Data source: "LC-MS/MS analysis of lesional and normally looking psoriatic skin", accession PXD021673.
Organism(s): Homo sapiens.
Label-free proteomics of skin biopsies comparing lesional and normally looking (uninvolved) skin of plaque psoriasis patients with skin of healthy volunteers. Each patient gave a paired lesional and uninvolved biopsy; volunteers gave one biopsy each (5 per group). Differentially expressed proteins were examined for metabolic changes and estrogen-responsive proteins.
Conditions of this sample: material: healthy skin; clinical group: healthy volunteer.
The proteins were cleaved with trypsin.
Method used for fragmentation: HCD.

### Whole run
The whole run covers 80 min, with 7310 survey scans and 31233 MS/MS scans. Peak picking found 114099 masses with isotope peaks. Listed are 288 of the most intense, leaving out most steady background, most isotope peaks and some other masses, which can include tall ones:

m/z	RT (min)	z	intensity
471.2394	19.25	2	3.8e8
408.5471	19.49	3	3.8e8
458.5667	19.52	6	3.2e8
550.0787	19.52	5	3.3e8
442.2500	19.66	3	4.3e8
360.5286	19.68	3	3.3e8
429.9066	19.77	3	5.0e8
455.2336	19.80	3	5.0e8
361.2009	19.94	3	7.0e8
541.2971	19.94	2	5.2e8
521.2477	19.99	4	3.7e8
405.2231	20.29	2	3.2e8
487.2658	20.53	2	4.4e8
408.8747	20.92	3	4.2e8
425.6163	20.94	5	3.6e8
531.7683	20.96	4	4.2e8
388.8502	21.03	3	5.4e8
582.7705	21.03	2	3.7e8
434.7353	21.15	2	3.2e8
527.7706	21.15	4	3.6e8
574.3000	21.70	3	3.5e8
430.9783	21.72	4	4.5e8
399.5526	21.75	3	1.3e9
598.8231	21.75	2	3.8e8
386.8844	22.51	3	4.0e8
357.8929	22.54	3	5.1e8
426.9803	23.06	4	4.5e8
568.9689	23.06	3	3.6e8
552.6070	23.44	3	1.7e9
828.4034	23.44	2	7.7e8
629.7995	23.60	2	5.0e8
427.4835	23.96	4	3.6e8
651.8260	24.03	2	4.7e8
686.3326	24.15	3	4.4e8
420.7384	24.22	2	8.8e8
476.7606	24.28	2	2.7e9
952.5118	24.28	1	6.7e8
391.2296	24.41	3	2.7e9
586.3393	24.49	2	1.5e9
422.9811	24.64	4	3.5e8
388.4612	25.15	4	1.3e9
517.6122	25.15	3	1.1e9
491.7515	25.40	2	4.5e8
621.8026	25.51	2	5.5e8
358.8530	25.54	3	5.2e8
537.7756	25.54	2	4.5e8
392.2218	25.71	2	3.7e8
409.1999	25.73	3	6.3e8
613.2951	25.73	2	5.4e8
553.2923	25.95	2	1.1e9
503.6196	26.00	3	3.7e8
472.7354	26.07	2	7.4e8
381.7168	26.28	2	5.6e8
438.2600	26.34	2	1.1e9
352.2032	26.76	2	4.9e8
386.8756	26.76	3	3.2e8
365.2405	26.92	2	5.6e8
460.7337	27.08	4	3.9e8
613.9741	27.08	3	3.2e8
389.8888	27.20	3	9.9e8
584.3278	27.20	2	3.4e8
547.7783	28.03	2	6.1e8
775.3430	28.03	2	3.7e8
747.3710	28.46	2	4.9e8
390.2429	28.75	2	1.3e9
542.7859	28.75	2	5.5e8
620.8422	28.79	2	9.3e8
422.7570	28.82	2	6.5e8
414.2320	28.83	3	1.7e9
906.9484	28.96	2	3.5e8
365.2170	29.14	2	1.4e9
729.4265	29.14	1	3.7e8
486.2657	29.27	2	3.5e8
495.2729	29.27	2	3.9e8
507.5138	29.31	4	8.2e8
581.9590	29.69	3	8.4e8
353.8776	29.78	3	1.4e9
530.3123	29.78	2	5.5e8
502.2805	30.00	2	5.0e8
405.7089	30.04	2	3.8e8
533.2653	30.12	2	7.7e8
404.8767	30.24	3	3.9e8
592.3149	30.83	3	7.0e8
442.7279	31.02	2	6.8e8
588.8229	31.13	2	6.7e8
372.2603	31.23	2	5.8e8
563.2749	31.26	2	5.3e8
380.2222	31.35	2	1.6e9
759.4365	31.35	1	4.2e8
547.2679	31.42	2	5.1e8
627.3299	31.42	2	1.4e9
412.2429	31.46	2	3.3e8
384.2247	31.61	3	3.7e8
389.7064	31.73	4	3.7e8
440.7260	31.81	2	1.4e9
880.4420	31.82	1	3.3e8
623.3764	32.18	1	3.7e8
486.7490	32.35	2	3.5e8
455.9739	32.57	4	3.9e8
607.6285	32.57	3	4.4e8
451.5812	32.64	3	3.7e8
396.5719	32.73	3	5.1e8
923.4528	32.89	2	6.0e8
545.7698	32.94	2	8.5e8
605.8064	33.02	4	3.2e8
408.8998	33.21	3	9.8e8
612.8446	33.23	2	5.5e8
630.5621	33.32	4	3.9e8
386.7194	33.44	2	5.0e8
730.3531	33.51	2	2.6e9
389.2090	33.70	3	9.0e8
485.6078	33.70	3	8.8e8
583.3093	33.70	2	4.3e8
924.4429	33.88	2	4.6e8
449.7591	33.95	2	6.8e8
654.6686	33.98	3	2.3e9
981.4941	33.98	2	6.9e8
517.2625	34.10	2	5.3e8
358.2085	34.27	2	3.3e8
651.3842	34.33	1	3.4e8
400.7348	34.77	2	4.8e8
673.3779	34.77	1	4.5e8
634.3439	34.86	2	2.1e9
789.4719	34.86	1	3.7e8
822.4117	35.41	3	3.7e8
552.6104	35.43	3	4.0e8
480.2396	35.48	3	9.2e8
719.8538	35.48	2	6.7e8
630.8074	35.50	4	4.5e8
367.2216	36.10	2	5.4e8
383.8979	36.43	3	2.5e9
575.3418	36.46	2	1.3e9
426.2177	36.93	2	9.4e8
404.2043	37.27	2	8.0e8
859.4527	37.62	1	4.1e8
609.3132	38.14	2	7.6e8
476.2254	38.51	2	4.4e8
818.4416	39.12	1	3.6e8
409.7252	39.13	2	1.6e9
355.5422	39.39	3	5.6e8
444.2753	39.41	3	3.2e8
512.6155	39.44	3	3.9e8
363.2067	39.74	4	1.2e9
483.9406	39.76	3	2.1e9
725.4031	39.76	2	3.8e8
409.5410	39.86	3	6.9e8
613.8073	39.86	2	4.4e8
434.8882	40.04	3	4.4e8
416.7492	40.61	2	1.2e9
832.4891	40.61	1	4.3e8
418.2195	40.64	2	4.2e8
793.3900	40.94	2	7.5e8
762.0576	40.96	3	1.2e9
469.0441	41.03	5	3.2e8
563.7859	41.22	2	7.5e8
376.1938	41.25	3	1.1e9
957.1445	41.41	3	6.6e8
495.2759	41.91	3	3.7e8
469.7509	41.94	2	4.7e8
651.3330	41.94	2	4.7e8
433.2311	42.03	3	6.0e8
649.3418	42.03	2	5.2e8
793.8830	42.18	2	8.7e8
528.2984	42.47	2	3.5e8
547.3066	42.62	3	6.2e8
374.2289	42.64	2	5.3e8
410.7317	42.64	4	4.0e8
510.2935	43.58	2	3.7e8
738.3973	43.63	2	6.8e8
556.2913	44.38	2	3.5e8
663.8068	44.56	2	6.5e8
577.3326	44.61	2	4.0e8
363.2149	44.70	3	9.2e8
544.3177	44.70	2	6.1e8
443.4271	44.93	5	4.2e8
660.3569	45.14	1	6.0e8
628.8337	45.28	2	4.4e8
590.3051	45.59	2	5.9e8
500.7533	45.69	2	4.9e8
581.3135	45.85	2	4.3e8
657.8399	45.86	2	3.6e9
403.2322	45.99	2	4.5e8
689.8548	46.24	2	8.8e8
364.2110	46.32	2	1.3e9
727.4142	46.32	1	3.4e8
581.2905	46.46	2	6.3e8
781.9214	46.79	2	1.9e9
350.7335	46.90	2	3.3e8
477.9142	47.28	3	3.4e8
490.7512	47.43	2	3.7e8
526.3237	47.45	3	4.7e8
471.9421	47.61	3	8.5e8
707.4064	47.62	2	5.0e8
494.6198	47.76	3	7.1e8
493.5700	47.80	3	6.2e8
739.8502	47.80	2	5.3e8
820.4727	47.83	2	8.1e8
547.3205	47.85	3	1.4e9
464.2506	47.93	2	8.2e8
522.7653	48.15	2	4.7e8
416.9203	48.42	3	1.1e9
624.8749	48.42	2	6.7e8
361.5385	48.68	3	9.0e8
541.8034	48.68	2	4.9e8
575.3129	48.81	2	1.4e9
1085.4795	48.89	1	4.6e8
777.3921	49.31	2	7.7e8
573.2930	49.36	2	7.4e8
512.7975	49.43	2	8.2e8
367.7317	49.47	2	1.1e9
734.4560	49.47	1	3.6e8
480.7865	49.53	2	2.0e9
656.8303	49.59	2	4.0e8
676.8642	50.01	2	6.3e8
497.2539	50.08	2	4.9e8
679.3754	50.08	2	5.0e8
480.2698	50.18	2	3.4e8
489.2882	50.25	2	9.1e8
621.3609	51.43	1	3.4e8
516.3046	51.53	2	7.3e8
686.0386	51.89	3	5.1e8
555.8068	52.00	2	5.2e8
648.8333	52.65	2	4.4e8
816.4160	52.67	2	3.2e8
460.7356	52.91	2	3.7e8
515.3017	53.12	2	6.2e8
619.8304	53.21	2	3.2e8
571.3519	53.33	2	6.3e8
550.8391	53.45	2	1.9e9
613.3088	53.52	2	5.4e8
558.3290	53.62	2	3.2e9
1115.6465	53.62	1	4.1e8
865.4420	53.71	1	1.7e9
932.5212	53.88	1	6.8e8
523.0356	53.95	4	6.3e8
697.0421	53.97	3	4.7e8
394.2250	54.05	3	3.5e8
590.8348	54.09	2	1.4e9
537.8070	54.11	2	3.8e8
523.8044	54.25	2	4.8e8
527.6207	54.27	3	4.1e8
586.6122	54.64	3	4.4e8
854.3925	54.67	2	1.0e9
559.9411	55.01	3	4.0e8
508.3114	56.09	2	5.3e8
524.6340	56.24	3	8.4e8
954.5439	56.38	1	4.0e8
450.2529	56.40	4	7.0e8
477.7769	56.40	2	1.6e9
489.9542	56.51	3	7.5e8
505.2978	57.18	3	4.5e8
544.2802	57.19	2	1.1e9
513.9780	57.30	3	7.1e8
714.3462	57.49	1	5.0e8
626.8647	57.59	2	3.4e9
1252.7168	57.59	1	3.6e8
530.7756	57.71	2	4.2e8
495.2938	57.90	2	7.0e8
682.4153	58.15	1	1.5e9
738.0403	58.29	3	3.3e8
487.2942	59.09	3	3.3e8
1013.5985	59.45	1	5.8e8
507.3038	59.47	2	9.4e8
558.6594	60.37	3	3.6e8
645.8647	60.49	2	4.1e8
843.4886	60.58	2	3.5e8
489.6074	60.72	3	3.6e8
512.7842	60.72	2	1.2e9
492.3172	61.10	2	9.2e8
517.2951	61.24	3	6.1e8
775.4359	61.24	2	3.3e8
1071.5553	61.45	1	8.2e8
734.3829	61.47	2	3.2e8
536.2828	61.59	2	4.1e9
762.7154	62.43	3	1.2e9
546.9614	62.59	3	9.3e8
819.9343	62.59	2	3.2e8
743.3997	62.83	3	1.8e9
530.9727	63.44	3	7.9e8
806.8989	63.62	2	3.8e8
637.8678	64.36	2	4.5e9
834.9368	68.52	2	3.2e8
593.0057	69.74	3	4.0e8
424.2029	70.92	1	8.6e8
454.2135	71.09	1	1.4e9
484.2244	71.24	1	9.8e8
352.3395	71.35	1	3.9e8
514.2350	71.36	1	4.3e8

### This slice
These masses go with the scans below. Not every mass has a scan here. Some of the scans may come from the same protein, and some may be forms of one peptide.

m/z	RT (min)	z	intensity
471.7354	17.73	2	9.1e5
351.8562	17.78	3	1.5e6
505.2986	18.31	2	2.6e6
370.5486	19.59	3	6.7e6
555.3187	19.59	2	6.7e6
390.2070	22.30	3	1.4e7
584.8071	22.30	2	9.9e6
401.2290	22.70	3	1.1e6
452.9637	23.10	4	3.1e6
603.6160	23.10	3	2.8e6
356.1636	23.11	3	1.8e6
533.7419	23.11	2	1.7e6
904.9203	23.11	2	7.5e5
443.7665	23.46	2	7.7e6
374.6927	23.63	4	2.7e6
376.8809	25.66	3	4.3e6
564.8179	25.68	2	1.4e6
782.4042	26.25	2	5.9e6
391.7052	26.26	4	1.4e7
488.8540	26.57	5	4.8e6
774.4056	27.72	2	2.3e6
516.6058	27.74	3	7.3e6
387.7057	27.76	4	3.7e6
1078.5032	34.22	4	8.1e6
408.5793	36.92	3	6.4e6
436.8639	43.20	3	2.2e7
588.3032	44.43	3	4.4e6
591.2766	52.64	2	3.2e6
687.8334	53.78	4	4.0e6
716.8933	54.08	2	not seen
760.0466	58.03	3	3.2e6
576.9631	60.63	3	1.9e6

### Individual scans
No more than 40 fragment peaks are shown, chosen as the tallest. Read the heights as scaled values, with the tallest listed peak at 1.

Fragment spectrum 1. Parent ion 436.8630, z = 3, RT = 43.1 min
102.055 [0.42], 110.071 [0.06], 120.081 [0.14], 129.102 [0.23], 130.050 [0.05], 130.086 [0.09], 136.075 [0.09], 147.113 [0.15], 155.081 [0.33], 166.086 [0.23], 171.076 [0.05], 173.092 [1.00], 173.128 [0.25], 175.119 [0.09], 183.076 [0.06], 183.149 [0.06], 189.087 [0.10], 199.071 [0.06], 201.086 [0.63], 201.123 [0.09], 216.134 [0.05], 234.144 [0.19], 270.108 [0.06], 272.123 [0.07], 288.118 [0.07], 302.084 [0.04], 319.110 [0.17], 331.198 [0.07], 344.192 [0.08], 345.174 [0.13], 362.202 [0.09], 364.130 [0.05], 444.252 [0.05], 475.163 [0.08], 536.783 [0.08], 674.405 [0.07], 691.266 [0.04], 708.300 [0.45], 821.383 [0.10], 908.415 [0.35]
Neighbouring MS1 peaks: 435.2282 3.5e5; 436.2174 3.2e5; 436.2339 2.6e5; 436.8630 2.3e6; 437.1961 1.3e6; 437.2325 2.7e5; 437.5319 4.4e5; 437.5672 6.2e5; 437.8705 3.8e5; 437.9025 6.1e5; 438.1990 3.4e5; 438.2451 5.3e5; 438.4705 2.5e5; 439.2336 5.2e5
Interpreted peaks: no assignments
Best candidate: no peptide assigned

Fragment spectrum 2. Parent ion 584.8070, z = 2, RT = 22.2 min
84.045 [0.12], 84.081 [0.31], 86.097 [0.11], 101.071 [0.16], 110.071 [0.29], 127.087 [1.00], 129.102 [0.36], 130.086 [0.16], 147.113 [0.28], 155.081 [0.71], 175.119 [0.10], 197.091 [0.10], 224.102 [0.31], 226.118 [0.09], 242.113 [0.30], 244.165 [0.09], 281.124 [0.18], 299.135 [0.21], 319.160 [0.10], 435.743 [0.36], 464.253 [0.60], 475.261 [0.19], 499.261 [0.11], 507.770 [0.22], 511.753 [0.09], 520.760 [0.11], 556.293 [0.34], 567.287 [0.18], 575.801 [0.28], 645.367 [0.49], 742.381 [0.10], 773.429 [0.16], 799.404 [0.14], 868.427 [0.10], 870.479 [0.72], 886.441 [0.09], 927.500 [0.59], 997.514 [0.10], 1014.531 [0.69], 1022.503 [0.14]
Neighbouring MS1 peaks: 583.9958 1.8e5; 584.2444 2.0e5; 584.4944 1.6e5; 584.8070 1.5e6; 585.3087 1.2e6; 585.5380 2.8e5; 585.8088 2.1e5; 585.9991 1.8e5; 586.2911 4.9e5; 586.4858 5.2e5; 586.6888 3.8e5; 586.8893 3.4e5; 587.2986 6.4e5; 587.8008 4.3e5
Interpreted peaks:
- y1, 147.11
- y3, 319.16
- y4, 475.26
- y6, 645.37
- y7, 773.43
- y8, 870.48
- y8²⁺, 435.74
- y9, 927.50
- y9²⁺, 464.25
- y10, 1014.53
- y10²⁺, 507.77
- y11²⁺, 556.29
- b2, 155.08
- b3, 242.11
- b4, 299.14
- b11, 1022.50
- b11²⁺, 511.75
- y1-H2O, 129.10
- y1-NH3, 130.09
- y10-NH3²⁺, 499.26
- b3-H2O, 224.10
- b4-H2O, 281.12
- a2, 127.09
- parent-H2O²⁺, 575.80
- PQ internal, 226.12
- immonium Q-NH3, 84.05
- immonium K-NH3, 84.08
- immonium L/I, 86.10
- immonium Q, 101.07
Best candidate: GPSGPQGIRGDK
Chance of being right: 0.99

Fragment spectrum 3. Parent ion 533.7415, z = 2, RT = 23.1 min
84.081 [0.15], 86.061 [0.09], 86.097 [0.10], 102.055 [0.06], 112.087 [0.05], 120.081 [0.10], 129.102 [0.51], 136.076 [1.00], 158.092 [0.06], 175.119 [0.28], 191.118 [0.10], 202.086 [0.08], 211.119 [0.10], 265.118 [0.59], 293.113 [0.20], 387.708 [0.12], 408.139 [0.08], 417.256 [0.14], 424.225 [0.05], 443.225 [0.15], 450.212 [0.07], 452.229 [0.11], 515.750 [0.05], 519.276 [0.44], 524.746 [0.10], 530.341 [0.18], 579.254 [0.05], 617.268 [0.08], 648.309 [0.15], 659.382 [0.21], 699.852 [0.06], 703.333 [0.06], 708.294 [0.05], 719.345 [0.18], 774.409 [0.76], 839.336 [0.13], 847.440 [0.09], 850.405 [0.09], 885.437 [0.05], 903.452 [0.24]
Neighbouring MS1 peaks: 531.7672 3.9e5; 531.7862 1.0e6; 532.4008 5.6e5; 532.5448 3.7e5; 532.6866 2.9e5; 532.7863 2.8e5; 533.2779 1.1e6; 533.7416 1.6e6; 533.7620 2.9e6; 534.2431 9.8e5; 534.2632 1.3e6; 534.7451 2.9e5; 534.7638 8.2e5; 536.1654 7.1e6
Interpreted peaks:
- y1, 175.12
- y4, 450.21
- y5, 579.25
- y6, 708.29
- y7, 839.34
- b5, 617.27
- y1-NH3, 158.09
- b2-NH3, 211.12
- immonium E, 102.06
- immonium R-NH3, 112.09
Best candidate: ARMEEMGSR
Chance of being right: 0.90
Probable co-eluting peptide: YEDEINKR (2+, m/z 533.76): b2 293.11, b3 408.14, y3 417.26, y4 530.34, y5 659.38, y6 774.41, y7 903.45

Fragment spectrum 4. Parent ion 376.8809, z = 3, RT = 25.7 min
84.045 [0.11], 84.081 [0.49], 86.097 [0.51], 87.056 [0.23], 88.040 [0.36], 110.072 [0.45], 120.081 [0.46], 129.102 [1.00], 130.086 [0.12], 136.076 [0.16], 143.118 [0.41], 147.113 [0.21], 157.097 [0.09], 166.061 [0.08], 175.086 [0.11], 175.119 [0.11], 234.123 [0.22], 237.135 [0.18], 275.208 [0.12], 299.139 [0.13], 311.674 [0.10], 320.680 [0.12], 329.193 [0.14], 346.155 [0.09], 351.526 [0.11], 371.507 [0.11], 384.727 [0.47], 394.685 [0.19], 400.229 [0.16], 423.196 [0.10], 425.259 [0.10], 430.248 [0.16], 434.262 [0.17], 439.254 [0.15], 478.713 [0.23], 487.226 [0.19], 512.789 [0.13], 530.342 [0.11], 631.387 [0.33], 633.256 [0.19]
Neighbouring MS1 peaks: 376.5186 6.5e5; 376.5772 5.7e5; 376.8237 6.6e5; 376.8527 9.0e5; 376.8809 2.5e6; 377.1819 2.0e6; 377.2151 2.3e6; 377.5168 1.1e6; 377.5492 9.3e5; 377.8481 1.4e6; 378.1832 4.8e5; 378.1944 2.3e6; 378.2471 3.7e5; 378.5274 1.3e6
Interpreted peaks:
- y1, 147.11
- y4, 530.34
- y5, 631.39
- y6²⁺, 384.73
- y7²⁺, 434.26
- y1-H2O, 129.10
- y1-NH3, 130.09
- y7-H2O²⁺, 425.26
- a1, 87.06
- a2, 234.12
- immonium K-NH3, 84.08
- immonium L/I, 86.10
- immonium H, 110.07
- immonium F, 120.08
Best candidate: NFVHTNLRK
Chance of being right: 0.99

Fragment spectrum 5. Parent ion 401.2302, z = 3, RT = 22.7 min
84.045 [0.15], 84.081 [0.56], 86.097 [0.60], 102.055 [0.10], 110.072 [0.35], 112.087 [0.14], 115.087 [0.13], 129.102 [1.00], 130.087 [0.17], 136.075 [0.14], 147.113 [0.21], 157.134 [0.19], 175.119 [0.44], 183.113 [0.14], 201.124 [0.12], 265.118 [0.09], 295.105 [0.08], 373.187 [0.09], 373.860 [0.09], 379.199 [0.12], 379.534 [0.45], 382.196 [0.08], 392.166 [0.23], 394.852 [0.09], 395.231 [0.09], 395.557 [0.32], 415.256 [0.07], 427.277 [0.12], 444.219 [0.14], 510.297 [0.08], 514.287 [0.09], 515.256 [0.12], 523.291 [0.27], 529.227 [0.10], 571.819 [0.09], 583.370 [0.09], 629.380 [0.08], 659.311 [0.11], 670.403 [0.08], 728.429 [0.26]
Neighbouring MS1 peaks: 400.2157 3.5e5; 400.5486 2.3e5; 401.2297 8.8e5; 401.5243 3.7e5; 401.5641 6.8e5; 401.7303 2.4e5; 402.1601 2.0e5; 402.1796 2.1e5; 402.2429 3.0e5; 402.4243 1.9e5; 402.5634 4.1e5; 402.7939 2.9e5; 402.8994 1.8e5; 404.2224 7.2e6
Interpreted peaks:
- y1, 175.12
- y8²⁺, 415.26
- y10²⁺, 523.29
- b3, 373.19
- b4, 444.22
- b5, 515.26
- b7, 659.31
- b10²⁺, 514.29
- y3-NH3, 427.28
- y5-NH3, 583.37
- y6-NH3, 670.40
- parent-H2O³⁺, 395.23
- parent-NH3³⁺, 395.56
- immonium E-H2O, 84.05
- immonium L/I, 86.10
- immonium E, 102.06
- immonium R-NH3, 112.09
Best candidate: RSEAASGVLRR
Chance of being right: 0.99

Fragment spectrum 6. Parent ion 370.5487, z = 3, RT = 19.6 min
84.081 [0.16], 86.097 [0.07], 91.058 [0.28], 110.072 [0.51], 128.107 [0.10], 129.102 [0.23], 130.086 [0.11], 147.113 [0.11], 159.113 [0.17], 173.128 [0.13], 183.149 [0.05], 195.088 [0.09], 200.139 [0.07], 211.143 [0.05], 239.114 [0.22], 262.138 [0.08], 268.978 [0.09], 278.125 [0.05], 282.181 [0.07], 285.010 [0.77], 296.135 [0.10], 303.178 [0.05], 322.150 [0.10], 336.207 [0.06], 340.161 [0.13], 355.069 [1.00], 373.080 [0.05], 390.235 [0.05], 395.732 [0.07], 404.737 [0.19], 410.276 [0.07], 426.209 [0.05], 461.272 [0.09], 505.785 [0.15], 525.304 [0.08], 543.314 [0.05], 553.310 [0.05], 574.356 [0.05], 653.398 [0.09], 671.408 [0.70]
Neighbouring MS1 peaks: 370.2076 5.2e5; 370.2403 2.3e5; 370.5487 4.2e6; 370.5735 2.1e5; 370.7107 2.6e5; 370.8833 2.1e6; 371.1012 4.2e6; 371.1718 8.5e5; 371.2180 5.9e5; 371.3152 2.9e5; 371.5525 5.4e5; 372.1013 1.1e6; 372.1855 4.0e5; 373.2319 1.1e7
Interpreted peaks:
- y1, 147.11
- y2, 262.14
- y3, 390.24
- y4, 461.27
- y5, 574.36
- y6, 671.41
- y6²⁺, 336.21
- y7²⁺, 404.74
- y9²⁺, 505.79
- y1-H2O, 129.10
- y1-NH3, 130.09
- y6-H2O, 653.40
- y7-H2O²⁺, 395.73
- a2, 173.13
- PLA internal, 282.18
- TTH-H2O internal, 322.15
- TTH internal, 340.16
- PLAK internal, 410.28
- PLAKD internal, 525.30
- immonium K-NH3, 84.08
- immonium L/I, 86.10
- immonium H, 110.07
Best candidate: VTTHPLAKDK
Chance of being right: 0.99

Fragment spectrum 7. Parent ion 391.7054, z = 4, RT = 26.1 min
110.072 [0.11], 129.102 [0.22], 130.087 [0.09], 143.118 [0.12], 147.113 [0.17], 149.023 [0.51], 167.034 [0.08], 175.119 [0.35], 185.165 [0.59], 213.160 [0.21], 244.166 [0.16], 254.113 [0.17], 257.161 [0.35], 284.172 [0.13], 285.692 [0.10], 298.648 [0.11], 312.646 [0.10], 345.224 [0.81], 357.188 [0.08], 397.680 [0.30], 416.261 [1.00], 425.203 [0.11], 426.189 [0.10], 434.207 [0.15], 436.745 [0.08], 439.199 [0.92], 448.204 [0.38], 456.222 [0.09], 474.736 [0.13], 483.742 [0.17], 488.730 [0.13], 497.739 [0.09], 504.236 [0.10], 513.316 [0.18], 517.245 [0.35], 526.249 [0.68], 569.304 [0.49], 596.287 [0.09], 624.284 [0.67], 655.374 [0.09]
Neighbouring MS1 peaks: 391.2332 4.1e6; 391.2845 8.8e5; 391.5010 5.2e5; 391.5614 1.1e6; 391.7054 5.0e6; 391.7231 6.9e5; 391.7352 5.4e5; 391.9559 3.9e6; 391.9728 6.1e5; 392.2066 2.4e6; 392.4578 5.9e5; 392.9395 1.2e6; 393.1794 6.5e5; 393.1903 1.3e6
Interpreted peaks:
- y1, 175.12
- y3, 345.22
- y4, 416.26
- y5, 513.32
- y5²⁺, 257.16
- b6, 624.28
- b6²⁺, 312.65
- b8²⁺, 397.68
- b9²⁺, 448.20
- b10²⁺, 497.74
- b11²⁺, 526.25
- b9-H2O²⁺, 439.20
- b10-H2O²⁺, 488.73
- b11-H2O²⁺, 517.25
- a6, 596.29
- immonium H, 110.07
Best candidate: DGRTGHP(+15.99)GTVGPAGIR
Chance of being right: 0.75

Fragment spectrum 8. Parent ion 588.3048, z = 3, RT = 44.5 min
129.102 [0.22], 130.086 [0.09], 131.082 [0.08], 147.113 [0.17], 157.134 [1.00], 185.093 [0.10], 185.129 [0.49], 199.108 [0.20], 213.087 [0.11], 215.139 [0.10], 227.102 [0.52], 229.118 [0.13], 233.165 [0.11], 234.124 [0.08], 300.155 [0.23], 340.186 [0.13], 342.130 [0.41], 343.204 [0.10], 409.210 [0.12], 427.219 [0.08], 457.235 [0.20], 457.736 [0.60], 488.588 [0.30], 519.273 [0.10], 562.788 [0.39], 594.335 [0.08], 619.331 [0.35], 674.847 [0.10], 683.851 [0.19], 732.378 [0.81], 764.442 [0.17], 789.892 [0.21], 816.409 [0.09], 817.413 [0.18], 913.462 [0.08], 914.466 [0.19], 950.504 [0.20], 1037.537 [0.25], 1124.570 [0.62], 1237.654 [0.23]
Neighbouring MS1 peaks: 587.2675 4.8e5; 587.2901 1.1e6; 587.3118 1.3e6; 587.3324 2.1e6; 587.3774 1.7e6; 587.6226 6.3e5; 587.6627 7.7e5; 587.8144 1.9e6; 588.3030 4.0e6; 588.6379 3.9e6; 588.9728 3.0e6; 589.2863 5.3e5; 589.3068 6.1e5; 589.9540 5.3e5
Interpreted peaks:
- y1, 147.11
- y4, 594.34
- y6, 764.44
- y8, 950.50
- y9, 1037.54
- y9²⁺, 519.27
- y10, 1124.57
- y10²⁺, 562.79
- y11, 1237.65
- y11²⁺, 619.33
- y12²⁺, 683.85
- y13²⁺, 732.38
- y13³⁺, 488.59
- y14²⁺, 789.89
- b2, 185.13
- b3, 300.16
- y1-H2O, 129.10
- y1-NH3, 130.09
- y12-H2O²⁺, 674.85
- a2, 157.13
- DP-CO internal, 185.09
- PE-CO internal, 199.11
- DP internal, 213.09
- PE internal, 227.10
- LD internal, 229.12
- PEI internal, 340.19
- DPE internal, 342.13
- PEIS internal, 427.22
Best candidate: ALDPEISSGEGLRYQK
Chance of being right: 0.99

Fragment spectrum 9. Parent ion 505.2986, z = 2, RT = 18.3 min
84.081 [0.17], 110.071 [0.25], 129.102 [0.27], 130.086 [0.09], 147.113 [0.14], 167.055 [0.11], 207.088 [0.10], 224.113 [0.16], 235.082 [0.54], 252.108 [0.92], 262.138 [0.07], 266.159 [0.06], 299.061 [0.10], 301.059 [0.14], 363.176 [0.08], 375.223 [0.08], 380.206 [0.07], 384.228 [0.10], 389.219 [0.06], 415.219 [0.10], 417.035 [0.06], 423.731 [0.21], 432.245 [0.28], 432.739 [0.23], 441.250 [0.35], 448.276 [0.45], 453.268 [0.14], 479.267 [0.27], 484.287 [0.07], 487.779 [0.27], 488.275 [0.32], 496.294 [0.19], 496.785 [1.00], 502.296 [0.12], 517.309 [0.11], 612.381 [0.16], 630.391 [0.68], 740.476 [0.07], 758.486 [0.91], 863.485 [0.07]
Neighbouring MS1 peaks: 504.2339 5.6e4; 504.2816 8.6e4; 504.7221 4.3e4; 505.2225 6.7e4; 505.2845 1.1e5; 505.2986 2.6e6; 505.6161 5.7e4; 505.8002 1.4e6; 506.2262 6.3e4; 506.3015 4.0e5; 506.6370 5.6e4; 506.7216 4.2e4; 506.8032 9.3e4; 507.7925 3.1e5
Interpreted peaks:
- y1, 147.11
- y2, 262.14
- y4, 517.31
- y5, 630.39
- y6, 758.49
- y7²⁺, 448.28
- b2, 252.11
- b3, 380.21
- b7, 863.49
- b7²⁺, 432.25
- y1-H2O, 129.10
- y1-NH3, 130.09
- y5-H2O, 612.38
- y6-H2O, 740.48
- b2-NH3, 235.08
- b3-NH3, 363.18
- b7-NH3²⁺, 423.73
- a2, 224.11
- parent-H2O²⁺, 496.29
- parent-NH3²⁺, 496.79
- HK internal, 266.16
- LRVD internal, 484.29
- immonium K-NH3, 84.08
- immonium H, 110.07
Best candidate: NHKLRVDK
Chance of being right: 0.99

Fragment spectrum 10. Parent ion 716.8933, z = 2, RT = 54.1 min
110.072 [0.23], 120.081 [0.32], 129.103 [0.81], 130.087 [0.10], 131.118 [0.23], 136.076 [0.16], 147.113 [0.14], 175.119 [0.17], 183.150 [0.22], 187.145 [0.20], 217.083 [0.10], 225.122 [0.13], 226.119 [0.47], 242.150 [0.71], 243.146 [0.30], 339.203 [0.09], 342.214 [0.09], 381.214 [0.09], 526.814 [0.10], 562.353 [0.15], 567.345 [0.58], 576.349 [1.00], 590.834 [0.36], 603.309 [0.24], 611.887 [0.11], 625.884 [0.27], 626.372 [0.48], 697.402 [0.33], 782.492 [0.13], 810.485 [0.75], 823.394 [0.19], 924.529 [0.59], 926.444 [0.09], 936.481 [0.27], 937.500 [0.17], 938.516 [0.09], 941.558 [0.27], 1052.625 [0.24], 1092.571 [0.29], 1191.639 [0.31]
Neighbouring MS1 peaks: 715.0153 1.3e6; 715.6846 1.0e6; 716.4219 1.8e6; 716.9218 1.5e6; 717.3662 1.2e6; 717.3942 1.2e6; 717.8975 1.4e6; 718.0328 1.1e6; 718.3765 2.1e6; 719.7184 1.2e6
Interpreted peaks:
- y1, 147.11
- y3, 381.21
- y7, 823.39
- y8, 936.48
- y10, 1092.57
- y11, 1191.64
- b2, 242.15
- y1-H2O, 129.10
- y1-NH3, 130.09
- b2-NH3, 225.12
- immonium F, 120.08
Best candidate: LQVGVINEAQFSK
Chance of being right: 0.99

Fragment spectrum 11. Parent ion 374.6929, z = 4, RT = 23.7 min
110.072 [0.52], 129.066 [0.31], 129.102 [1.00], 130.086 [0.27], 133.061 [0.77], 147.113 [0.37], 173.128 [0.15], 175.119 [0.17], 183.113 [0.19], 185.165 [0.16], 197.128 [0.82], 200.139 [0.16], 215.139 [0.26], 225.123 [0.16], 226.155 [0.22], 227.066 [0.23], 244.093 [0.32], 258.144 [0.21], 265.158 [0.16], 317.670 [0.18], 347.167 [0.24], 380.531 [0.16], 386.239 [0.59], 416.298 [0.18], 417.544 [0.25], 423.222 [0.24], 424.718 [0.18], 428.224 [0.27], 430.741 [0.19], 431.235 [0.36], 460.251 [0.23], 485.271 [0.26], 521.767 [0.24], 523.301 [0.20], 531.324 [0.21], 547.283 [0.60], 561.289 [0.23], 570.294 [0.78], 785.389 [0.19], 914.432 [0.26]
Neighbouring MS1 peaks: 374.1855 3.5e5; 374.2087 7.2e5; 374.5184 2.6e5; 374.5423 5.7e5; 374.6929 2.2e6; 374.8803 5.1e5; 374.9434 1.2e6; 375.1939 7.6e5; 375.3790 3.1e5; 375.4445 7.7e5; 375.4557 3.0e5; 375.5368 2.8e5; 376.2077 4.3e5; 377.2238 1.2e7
Interpreted peaks:
- y3, 347.17
- y4, 460.25
- y5, 547.28
- y7, 785.39
- y8, 914.43
- y9²⁺, 521.77
- y10²⁺, 570.29
- y10³⁺, 380.53
- y11³⁺, 423.22
- y10-H2O²⁺, 561.29
- SIG internal, 258.14
- immonium H, 110.07
Best candidate: IDQPKETHSIGRD
Chance of being right: 0.99

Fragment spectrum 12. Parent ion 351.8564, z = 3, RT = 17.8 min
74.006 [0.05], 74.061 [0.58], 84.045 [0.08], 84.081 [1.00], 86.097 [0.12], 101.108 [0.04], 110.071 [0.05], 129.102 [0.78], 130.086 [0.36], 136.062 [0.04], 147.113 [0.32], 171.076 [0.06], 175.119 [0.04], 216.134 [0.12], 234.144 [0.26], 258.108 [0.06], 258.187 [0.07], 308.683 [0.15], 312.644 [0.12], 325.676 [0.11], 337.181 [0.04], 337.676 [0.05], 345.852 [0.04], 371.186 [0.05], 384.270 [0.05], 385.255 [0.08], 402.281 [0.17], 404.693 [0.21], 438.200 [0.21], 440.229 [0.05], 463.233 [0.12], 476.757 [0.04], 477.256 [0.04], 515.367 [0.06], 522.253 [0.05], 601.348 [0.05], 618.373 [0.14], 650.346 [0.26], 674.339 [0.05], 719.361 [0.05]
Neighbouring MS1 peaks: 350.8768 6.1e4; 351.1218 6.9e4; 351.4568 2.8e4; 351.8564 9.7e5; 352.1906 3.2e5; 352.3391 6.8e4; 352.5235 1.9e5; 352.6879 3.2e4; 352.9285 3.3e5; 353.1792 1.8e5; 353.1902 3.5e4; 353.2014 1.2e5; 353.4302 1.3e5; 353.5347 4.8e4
Interpreted peaks:
- y1, 147.11
- y1²⁺, 74.06
- y2, 234.14
- y9²⁺, 463.23
- y1-H2O, 129.10
- y1-NH3, 130.09
- y2-H2O, 216.13
- a1, 101.11
- parent-H2O³⁺, 345.85
- immonium K-NH3, 84.08
- immonium L/I, 86.10
Best candidate: KTLN(+0.98)AGAYSK
Chance of being right: 0.30

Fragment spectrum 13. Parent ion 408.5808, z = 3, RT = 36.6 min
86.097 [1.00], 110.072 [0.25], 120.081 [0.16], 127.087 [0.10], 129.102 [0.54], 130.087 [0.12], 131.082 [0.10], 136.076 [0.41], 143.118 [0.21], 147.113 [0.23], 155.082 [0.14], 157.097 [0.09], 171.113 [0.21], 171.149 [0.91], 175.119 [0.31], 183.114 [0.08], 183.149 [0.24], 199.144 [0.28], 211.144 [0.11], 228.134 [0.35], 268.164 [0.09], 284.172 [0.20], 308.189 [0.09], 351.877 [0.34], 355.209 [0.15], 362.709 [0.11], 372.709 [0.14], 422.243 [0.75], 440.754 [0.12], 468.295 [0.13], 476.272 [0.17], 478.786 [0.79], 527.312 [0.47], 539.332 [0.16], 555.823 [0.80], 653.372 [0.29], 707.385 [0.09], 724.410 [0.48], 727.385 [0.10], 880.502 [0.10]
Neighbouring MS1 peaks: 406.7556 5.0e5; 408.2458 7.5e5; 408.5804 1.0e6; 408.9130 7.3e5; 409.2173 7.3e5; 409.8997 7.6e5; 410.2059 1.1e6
Interpreted peaks:
- y1, 175.12
- y5²⁺, 308.19
- y6²⁺, 372.71
- y7²⁺, 422.24
- y8²⁺, 478.79
- y9²⁺, 527.31
- y9³⁺, 351.88
- y10²⁺, 555.82
- b2, 171.11
- b3, 268.16
- y6-NH3, 727.39
- a2, 143.12
- GP-CO internal, 127.09
- GP internal, 155.08
- PL-CO internal, 183.15
- PL internal, 211.14
- immonium L/I, 86.10
Best candidate: LGPLVEQGRVR
Chance of being right: 0.99

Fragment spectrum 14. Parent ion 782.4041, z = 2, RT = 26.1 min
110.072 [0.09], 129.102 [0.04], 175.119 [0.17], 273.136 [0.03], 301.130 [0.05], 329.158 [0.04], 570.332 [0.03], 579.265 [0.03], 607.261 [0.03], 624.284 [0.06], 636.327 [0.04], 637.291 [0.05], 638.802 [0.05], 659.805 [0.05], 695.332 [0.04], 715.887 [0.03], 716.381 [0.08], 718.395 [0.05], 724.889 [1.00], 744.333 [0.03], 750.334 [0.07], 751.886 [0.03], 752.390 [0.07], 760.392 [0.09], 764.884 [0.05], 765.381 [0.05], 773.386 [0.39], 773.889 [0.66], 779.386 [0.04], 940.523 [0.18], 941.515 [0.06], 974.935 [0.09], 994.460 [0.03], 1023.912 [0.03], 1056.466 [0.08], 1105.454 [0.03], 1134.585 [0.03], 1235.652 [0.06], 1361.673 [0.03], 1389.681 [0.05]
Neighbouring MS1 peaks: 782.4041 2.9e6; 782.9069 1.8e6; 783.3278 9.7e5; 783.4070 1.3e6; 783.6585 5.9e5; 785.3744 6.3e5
Interpreted peaks:
- y1, 175.12
- y6, 570.33
- y10, 940.52
- y12, 1134.59
- y13, 1235.65
- y15²⁺, 724.89
- b3, 329.16
- b6, 624.28
- b10, 994.46
- b14²⁺, 638.80
- b15, 1389.68
- y15-H2O²⁺, 715.89
- y15-NH3²⁺, 716.38
- b6-NH3, 607.26
- parent-H2O²⁺, 773.39
- parent-NH3²⁺, 773.89
- immonium H, 110.07
Best candidate: DGRTGHP(+15.99)GTVGPAGIR
Chance of being right: 0.35

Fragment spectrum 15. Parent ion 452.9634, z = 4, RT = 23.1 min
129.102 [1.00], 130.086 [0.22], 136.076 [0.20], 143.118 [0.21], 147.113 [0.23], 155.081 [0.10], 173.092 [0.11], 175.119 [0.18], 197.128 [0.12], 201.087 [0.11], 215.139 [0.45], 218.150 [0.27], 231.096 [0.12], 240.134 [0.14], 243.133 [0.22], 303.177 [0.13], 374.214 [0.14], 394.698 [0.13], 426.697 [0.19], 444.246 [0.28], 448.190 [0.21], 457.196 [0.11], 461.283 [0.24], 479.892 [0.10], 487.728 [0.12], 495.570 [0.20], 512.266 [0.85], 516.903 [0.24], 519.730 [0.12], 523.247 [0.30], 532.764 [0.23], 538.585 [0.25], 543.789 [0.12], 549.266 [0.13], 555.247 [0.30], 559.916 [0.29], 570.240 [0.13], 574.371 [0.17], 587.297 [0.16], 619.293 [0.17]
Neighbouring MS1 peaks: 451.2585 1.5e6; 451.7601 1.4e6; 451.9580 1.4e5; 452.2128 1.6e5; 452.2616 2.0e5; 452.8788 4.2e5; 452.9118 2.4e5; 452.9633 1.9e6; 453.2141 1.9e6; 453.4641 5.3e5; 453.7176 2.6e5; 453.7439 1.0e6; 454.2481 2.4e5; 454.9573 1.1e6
Interpreted peaks:
- y1, 147.11
- y7²⁺, 426.70
- y9²⁺, 519.73
- y10²⁺, 555.25
- y11²⁺, 619.29
- y13³⁺, 479.89
- b2, 243.13
- y1-H2O, 129.10
- y1-NH3, 130.09
- y7-CH4SO²⁺, 394.70
- y9-CH4SO²⁺, 487.73
- y10-CH4SO²⁺, 523.25
- y11-CH4SO²⁺, 587.30
- a2, 215.14
Best candidate: LEEAEKAADESERGM(+15.99)K
Chance of being right: 0.90

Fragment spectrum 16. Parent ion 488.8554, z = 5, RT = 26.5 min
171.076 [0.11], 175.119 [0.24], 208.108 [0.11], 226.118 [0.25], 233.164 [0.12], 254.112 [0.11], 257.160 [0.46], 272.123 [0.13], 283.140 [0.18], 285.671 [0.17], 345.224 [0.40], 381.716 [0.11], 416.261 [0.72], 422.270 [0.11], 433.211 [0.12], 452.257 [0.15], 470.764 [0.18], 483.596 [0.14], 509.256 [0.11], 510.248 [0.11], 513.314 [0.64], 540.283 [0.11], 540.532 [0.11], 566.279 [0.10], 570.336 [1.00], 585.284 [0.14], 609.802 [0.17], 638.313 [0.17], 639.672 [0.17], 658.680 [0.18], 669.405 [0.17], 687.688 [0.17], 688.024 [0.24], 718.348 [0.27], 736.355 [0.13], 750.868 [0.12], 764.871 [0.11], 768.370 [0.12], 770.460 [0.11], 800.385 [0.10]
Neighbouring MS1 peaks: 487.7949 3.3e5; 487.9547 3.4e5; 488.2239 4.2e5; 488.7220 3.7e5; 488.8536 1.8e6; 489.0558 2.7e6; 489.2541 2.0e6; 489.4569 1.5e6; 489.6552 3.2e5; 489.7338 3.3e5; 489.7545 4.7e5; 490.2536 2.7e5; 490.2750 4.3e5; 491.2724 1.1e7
Interpreted peaks:
- y1, 175.12
- y3, 345.22
- y4, 416.26
- y5, 513.31
- y5²⁺, 257.16
- y6, 570.34
- y6²⁺, 285.67
- y7, 669.41
- y10²⁺, 470.76
- y15³⁺, 483.60
- y20³⁺, 639.67
- y21³⁺, 658.68
- y22³⁺, 687.69
- b3, 226.12
- b4, 283.14
- b17²⁺, 750.87
- b25³⁺, 718.35
- b3-H2O, 208.11
- P(+15.99)G internal, 171.08
- P(+15.99)GT-H2O internal, 254.11
- P(+15.99)GT internal, 272.12
- y22³⁺ iso1, 688.02
Best candidate: GPAGPSGPAGKDGRTGHP(+15.99)GTVGPAGIR
Chance of being right: 0.70

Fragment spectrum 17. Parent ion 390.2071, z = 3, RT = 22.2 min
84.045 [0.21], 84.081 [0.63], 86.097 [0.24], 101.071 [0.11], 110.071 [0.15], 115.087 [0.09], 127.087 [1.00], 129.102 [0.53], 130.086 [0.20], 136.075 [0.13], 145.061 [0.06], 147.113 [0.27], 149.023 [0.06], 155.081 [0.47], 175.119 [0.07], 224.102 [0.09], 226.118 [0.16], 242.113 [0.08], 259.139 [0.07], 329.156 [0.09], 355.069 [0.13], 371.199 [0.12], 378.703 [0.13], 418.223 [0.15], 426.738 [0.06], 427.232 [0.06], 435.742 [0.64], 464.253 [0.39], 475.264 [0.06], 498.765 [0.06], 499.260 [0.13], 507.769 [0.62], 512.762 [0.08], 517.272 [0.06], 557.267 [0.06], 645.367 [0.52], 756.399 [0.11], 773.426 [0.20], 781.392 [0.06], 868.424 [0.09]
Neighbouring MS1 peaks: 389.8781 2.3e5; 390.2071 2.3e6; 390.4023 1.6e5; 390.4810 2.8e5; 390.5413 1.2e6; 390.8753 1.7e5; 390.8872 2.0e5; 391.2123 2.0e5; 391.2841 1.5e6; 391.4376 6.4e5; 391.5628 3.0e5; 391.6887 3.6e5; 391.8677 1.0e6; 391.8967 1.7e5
The same neutral mass as scan 2, in a different charge state and at about the same time. The peaks in common include that scan's b3, y1, y4, y6, y7, y8²⁺, y9²⁺ and y10²⁺.
Interpreted peaks:
- y1, 147.11
- y4, 475.26
- y6, 645.37
- y7, 773.43
- y8²⁺, 435.74
- y9²⁺, 464.25
- y10²⁺, 507.77
- y11³⁺, 371.20
- b2, 155.08
- b3, 242.11
- y1-H2O, 129.10
- y1-NH3, 130.09
- y7-NH3, 756.40
- y7-NH3²⁺, 378.70
- y8-H2O²⁺, 426.74
- y8-NH3²⁺, 427.23
- y10-H2O²⁺, 498.77
- y10-NH3²⁺, 499.26
- b3-H2O, 224.10
- a2, 127.09
- SG internal, 145.06
- PQ internal, 226.12
- RGD internal, 329.16
- immonium Q-NH3, 84.05
- immonium K-NH3, 84.08
- immonium L/I, 86.10
- immonium Q, 101.07
Best candidate: GPSGPQGIRGDK
Chance of being right: 0.99

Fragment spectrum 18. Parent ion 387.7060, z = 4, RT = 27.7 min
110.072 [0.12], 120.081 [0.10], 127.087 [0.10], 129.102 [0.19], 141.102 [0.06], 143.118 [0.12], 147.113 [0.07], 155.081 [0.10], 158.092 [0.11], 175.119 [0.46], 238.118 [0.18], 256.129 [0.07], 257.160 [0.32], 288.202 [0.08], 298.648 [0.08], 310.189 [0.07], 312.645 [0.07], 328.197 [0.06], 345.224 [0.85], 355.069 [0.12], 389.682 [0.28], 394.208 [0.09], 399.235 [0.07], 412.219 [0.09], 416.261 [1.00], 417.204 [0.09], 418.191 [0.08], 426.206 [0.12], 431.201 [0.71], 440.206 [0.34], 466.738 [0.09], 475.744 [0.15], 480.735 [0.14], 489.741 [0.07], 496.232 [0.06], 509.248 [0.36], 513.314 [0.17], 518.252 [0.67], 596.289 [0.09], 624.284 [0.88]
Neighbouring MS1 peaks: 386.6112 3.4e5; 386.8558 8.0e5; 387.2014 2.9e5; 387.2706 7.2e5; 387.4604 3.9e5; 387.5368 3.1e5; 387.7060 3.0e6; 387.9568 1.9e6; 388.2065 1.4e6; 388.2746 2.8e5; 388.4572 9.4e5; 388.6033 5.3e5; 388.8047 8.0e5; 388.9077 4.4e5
Interpreted peaks:
- y1, 175.12
- y2, 288.20
- y3, 345.22
- y4, 416.26
- y5, 513.31
- y5²⁺, 257.16
- b6, 624.28
- b6²⁺, 312.65
- b8²⁺, 389.68
- b9²⁺, 440.21
- b10²⁺, 489.74
- b11²⁺, 518.25
- y1-NH3, 158.09
- y3-NH3, 328.20
- y4-NH3, 399.24
- b9-H2O²⁺, 431.20
- b10-H2O²⁺, 480.74
- b11-H2O²⁺, 509.25
- a6, 596.29
- PG-CO internal, 127.09
- PG internal, 155.08
- PGT-H2O internal, 238.12
- PGT internal, 256.13
- PGTVG internal, 412.22
- immonium H, 110.07
Best candidate: DGRTGHPGTVGPAGIR
Chance of being right: 0.99

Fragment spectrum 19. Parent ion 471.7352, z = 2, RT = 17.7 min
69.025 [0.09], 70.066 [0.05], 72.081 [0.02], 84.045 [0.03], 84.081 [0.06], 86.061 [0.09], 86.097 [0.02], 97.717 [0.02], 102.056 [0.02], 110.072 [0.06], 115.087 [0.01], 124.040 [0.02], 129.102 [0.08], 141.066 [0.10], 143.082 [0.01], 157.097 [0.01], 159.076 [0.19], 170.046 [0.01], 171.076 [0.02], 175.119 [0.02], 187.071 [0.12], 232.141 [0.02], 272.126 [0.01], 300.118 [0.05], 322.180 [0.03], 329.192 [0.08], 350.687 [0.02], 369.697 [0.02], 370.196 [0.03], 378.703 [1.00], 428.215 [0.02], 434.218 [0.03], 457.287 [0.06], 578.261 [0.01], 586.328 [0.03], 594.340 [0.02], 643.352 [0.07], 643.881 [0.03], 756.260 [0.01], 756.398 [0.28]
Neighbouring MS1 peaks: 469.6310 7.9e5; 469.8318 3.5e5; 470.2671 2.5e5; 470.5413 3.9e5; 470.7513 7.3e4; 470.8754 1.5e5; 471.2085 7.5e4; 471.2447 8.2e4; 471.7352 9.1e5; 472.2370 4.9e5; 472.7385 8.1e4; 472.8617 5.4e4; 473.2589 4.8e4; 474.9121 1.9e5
Interpreted peaks:
- y1, 175.12
- y3, 329.19
- y4, 457.29
- y5, 586.33
- y6, 643.35
- y6²⁺, 322.18
- y7, 756.40
- y7²⁺, 378.70
- b2, 187.07
- b3, 300.12
- y7-H2O²⁺, 369.70
- y8-H2O²⁺, 434.22
- a2, 159.08
- a3, 272.13
- P(+15.99)G-CO internal, 143.08
- P(+15.99)G internal, 171.08
- P(+15.99)GEK internal, 428.22
- immonium P, 70.07
- immonium E-H2O, 84.05
- immonium K-NH3, 84.08
- immonium E, 102.06
Best candidate: GEP(+15.99)GEKGPR
Chance of being right: 0.90

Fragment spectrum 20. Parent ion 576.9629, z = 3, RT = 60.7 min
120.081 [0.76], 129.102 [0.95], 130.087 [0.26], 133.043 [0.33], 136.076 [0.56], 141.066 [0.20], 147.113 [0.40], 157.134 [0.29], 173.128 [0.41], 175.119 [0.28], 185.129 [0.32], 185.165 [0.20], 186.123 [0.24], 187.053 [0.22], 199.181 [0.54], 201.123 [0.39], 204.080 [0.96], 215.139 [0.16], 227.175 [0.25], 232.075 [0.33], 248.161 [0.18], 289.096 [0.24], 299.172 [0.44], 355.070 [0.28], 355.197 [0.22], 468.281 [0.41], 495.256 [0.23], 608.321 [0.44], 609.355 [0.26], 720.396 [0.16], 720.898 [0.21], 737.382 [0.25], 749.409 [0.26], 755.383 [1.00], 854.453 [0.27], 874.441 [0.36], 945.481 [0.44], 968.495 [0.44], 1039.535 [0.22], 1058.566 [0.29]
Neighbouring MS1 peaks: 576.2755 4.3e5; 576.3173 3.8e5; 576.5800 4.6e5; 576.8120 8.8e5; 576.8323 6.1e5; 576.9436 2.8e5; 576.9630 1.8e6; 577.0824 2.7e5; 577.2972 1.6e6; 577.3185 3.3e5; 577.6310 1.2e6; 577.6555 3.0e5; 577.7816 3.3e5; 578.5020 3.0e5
Interpreted peaks:
- y1, 147.11
- y5, 495.26
- y7, 737.38
- y8, 874.44
- y9, 945.48
- y10, 1058.57
- y14²⁺, 720.90
- y15²⁺, 749.41
- b2, 232.08
- b3, 289.10
- y1-H2O, 129.10
- y1-NH3, 130.09
- a1, 133.04
- a2, 204.08
- immonium F, 120.08
Best candidate: C(+57.02)AGPTALLAHEIGFGSK
Chance of being right: 0.99

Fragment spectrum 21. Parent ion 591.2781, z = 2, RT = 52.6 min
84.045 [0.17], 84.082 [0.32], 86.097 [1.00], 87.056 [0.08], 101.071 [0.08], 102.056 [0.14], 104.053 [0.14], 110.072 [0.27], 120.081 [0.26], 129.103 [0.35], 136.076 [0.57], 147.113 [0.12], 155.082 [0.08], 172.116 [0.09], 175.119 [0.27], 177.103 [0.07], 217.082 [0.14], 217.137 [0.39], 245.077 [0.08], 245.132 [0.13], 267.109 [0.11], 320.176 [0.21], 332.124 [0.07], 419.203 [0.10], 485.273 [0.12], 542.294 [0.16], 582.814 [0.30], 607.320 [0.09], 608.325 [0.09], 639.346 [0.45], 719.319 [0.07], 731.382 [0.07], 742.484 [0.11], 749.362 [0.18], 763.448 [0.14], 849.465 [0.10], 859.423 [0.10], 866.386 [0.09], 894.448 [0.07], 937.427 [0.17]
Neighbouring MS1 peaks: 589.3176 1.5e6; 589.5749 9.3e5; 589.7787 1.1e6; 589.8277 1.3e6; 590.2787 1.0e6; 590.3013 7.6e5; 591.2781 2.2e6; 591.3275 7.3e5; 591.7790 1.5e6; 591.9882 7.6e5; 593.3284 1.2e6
Interpreted peaks:
- y1, 175.12
- y7, 866.39
- y8, 937.43
- b2, 245.13
- a2, 217.14
- immonium Q-NH3, 84.05
- immonium L/I, 86.10
- immonium Q, 101.07
- immonium M, 104.05
Best candidate: MLADM(+15.99)MGQLR
Chance of being right: 0.50
Lower-ranked matches: MLADMM(+15.99)GQLR (prob. 0.40)
The peaks do not settle the modification site.

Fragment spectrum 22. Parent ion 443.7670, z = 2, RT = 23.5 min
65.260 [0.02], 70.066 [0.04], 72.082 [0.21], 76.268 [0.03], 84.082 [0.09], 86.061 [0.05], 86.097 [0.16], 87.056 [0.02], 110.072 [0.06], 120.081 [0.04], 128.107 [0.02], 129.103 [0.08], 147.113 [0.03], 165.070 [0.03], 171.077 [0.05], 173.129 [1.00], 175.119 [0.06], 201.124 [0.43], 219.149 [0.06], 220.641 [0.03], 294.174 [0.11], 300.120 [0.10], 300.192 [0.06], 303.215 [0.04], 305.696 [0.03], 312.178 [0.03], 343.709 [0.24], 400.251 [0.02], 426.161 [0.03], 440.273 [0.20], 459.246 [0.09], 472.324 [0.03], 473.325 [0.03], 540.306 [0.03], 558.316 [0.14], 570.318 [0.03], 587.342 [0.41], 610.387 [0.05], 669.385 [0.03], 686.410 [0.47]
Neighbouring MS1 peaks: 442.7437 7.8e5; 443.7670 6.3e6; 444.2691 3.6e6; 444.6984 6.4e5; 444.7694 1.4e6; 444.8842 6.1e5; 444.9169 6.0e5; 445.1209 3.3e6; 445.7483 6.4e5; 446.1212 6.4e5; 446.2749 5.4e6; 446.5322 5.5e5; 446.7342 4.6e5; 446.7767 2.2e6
Interpreted peaks:
- y1, 147.11
- y2, 303.22
- y3, 440.27
- y4, 587.34
- y4²⁺, 294.17
- y5, 686.41
- y5²⁺, 343.71
- y6²⁺, 400.25
- b2, 201.12
- b3, 300.19
- y1-H2O, 129.10
- y4-NH3, 570.32
- y5-NH3, 669.39
- a2, 173.13
- VFHR internal, 540.31
- immonium V, 72.08
- immonium K-NH3, 84.08
- immonium L/I, 86.10
- immonium H, 110.07
- immonium F, 120.08
Best candidate: SIVFHRK
Chance of being right: 0.99

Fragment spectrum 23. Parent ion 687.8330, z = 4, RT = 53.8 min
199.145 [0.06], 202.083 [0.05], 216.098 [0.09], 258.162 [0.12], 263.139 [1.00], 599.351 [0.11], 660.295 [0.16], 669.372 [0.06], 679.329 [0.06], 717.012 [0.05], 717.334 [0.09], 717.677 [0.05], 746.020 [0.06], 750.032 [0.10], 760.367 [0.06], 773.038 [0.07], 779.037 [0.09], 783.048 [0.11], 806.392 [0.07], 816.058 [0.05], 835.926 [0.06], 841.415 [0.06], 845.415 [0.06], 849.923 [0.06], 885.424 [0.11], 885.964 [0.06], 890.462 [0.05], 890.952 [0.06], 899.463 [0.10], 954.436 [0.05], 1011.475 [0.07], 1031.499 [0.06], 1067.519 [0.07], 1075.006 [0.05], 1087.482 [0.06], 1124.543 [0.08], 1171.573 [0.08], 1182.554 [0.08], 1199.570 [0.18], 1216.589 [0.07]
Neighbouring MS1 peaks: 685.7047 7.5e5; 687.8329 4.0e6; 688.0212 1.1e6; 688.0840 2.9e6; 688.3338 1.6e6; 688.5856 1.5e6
Interpreted peaks: no assignments
Best candidate: none found

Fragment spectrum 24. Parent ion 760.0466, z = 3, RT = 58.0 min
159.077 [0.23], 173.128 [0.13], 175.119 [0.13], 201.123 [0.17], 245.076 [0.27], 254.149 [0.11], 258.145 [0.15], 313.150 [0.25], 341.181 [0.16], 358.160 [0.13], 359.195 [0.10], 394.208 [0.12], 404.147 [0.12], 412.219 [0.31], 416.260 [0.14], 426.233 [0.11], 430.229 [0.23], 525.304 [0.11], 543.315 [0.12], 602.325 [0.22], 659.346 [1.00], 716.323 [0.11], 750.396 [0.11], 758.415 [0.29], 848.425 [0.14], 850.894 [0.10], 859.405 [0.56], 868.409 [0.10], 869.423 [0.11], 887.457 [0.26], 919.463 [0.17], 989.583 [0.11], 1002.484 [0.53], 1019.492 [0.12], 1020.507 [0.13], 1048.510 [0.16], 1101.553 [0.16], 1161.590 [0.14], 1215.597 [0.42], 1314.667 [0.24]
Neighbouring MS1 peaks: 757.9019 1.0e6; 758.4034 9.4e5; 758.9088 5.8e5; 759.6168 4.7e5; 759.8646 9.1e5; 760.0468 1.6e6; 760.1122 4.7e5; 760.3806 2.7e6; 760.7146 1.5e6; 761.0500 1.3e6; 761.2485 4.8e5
Interpreted peaks:
- y1, 175.12
- y4, 416.26
- y6, 602.33
- y7, 659.35
- b5, 430.23
- b6, 543.32
- b5-H2O, 412.22
- b6-H2O, 525.30
- VEE internal, 358.16
- AVTS internal, 359.20
Best candidate: AAVTSLWSKMN(+0.98)VEEAGGEALGR via the M+1 peak
Chance of being right: 0.85

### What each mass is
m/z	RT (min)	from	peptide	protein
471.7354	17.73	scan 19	GEP(+15.99)GEKGPR	COL1A2
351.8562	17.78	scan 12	KTLN(+0.98)AGAYSK (only a guess)	PPT1, if the peptide is right
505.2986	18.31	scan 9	NHKLRVDK	RPL4
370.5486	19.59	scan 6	VTTHPLAKDK	PARK7
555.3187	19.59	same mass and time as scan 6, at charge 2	VTTHPLAKDK	PARK7
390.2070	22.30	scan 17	GPSGPQGIRGDK	COL1A2
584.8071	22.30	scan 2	GPSGPQGIRGDK	COL1A2
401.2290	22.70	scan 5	RSEAASGVLRR	ZNF185
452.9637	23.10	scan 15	LEEAEKAADESERGM(+15.99)K	TPM1 (or a close relative)
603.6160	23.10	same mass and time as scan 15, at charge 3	LEEAEKAADESERGM(+15.99)K	TPM1 (or a close relative)
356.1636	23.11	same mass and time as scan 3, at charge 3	ARMEEMGSR	APOE
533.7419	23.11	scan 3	ARMEEMGSR	APOE
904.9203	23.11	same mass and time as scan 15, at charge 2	LEEAEKAADESERGM(+15.99)K	TPM1 (or a close relative)
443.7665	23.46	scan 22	SIVFHRK	RAN
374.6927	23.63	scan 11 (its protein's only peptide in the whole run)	IDQPKETHSIGRD	C11orf54 (rests on one peptide)
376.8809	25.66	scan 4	NFVHTNLRK	RPL4
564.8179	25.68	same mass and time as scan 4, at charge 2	NFVHTNLRK	RPL4
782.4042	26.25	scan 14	DGRTGHP(+15.99)GTVGPAGIR (only a guess)	COL1A2, if the peptide is right
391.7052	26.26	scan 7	DGRTGHP(+15.99)GTVGPAGIR (uncertain)	COL1A2, if the peptide is right
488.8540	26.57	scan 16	GPAGPSGPAGKDGRTGHP(+15.99)GTVGPAGIR (uncertain)	COL1A2, if the peptide is right
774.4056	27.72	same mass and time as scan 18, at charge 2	DGRTGHPGTVGPAGIR	COL1A2
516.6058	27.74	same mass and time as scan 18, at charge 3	DGRTGHPGTVGPAGIR	COL1A2
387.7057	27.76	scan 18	DGRTGHPGTVGPAGIR	COL1A2
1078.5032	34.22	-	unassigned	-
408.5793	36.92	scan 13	LGPLVEQGRVR	APOE
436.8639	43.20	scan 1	unassigned	-
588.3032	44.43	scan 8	ALDPEISSGEGLRYQK	DSC1
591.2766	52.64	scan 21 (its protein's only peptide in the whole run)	MLADM(+15.99)MGQLR (site uncertain)	TTC36 (rests on one peptide)
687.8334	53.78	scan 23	unassigned	-
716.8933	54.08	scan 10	LQVGVINEAQFSK	DSC1
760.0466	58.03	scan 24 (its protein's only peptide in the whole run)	AAVTSLWSKMN(+0.98)VEEAGGEALGR via the M+1 peak	HBE1 (or a close relative) (rests on one peptide)
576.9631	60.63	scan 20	C(+57.02)AGPTALLAHEIGFGSK	PARK7

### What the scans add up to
- Scans 2, 17, 18 and 19: 3 peptides of Collagen alpha-2(I) chain (COL1A2, P08123). These scans cover residues 997-1017 and 1065-1080 of its 1366 residues. Scans 7, 14 and 16 may belong here too.
- Scans 3 and 13: 2 peptides of Apolipoprotein E (APOE, P02649). These scans cover residues 199-209 and 234-242 of its 317 residues.
- Scans 4 and 9: 2 peptides of Large ribosomal subunit protein uL4 (RPL4, P36578). These scans cover residues 38-46 and 346-353 of its 427 residues.
- Scans 6 and 20: 2 peptides of Parkinson disease protein 7 (PARK7, Q99497). These scans cover residues 106-132 of its 189 residues.
- Scans 8 and 10: 2 peptides of Desmocollin-1 (DSC1, Q08554). These scans cover residues 432-444 and 495-510 of its 894 residues.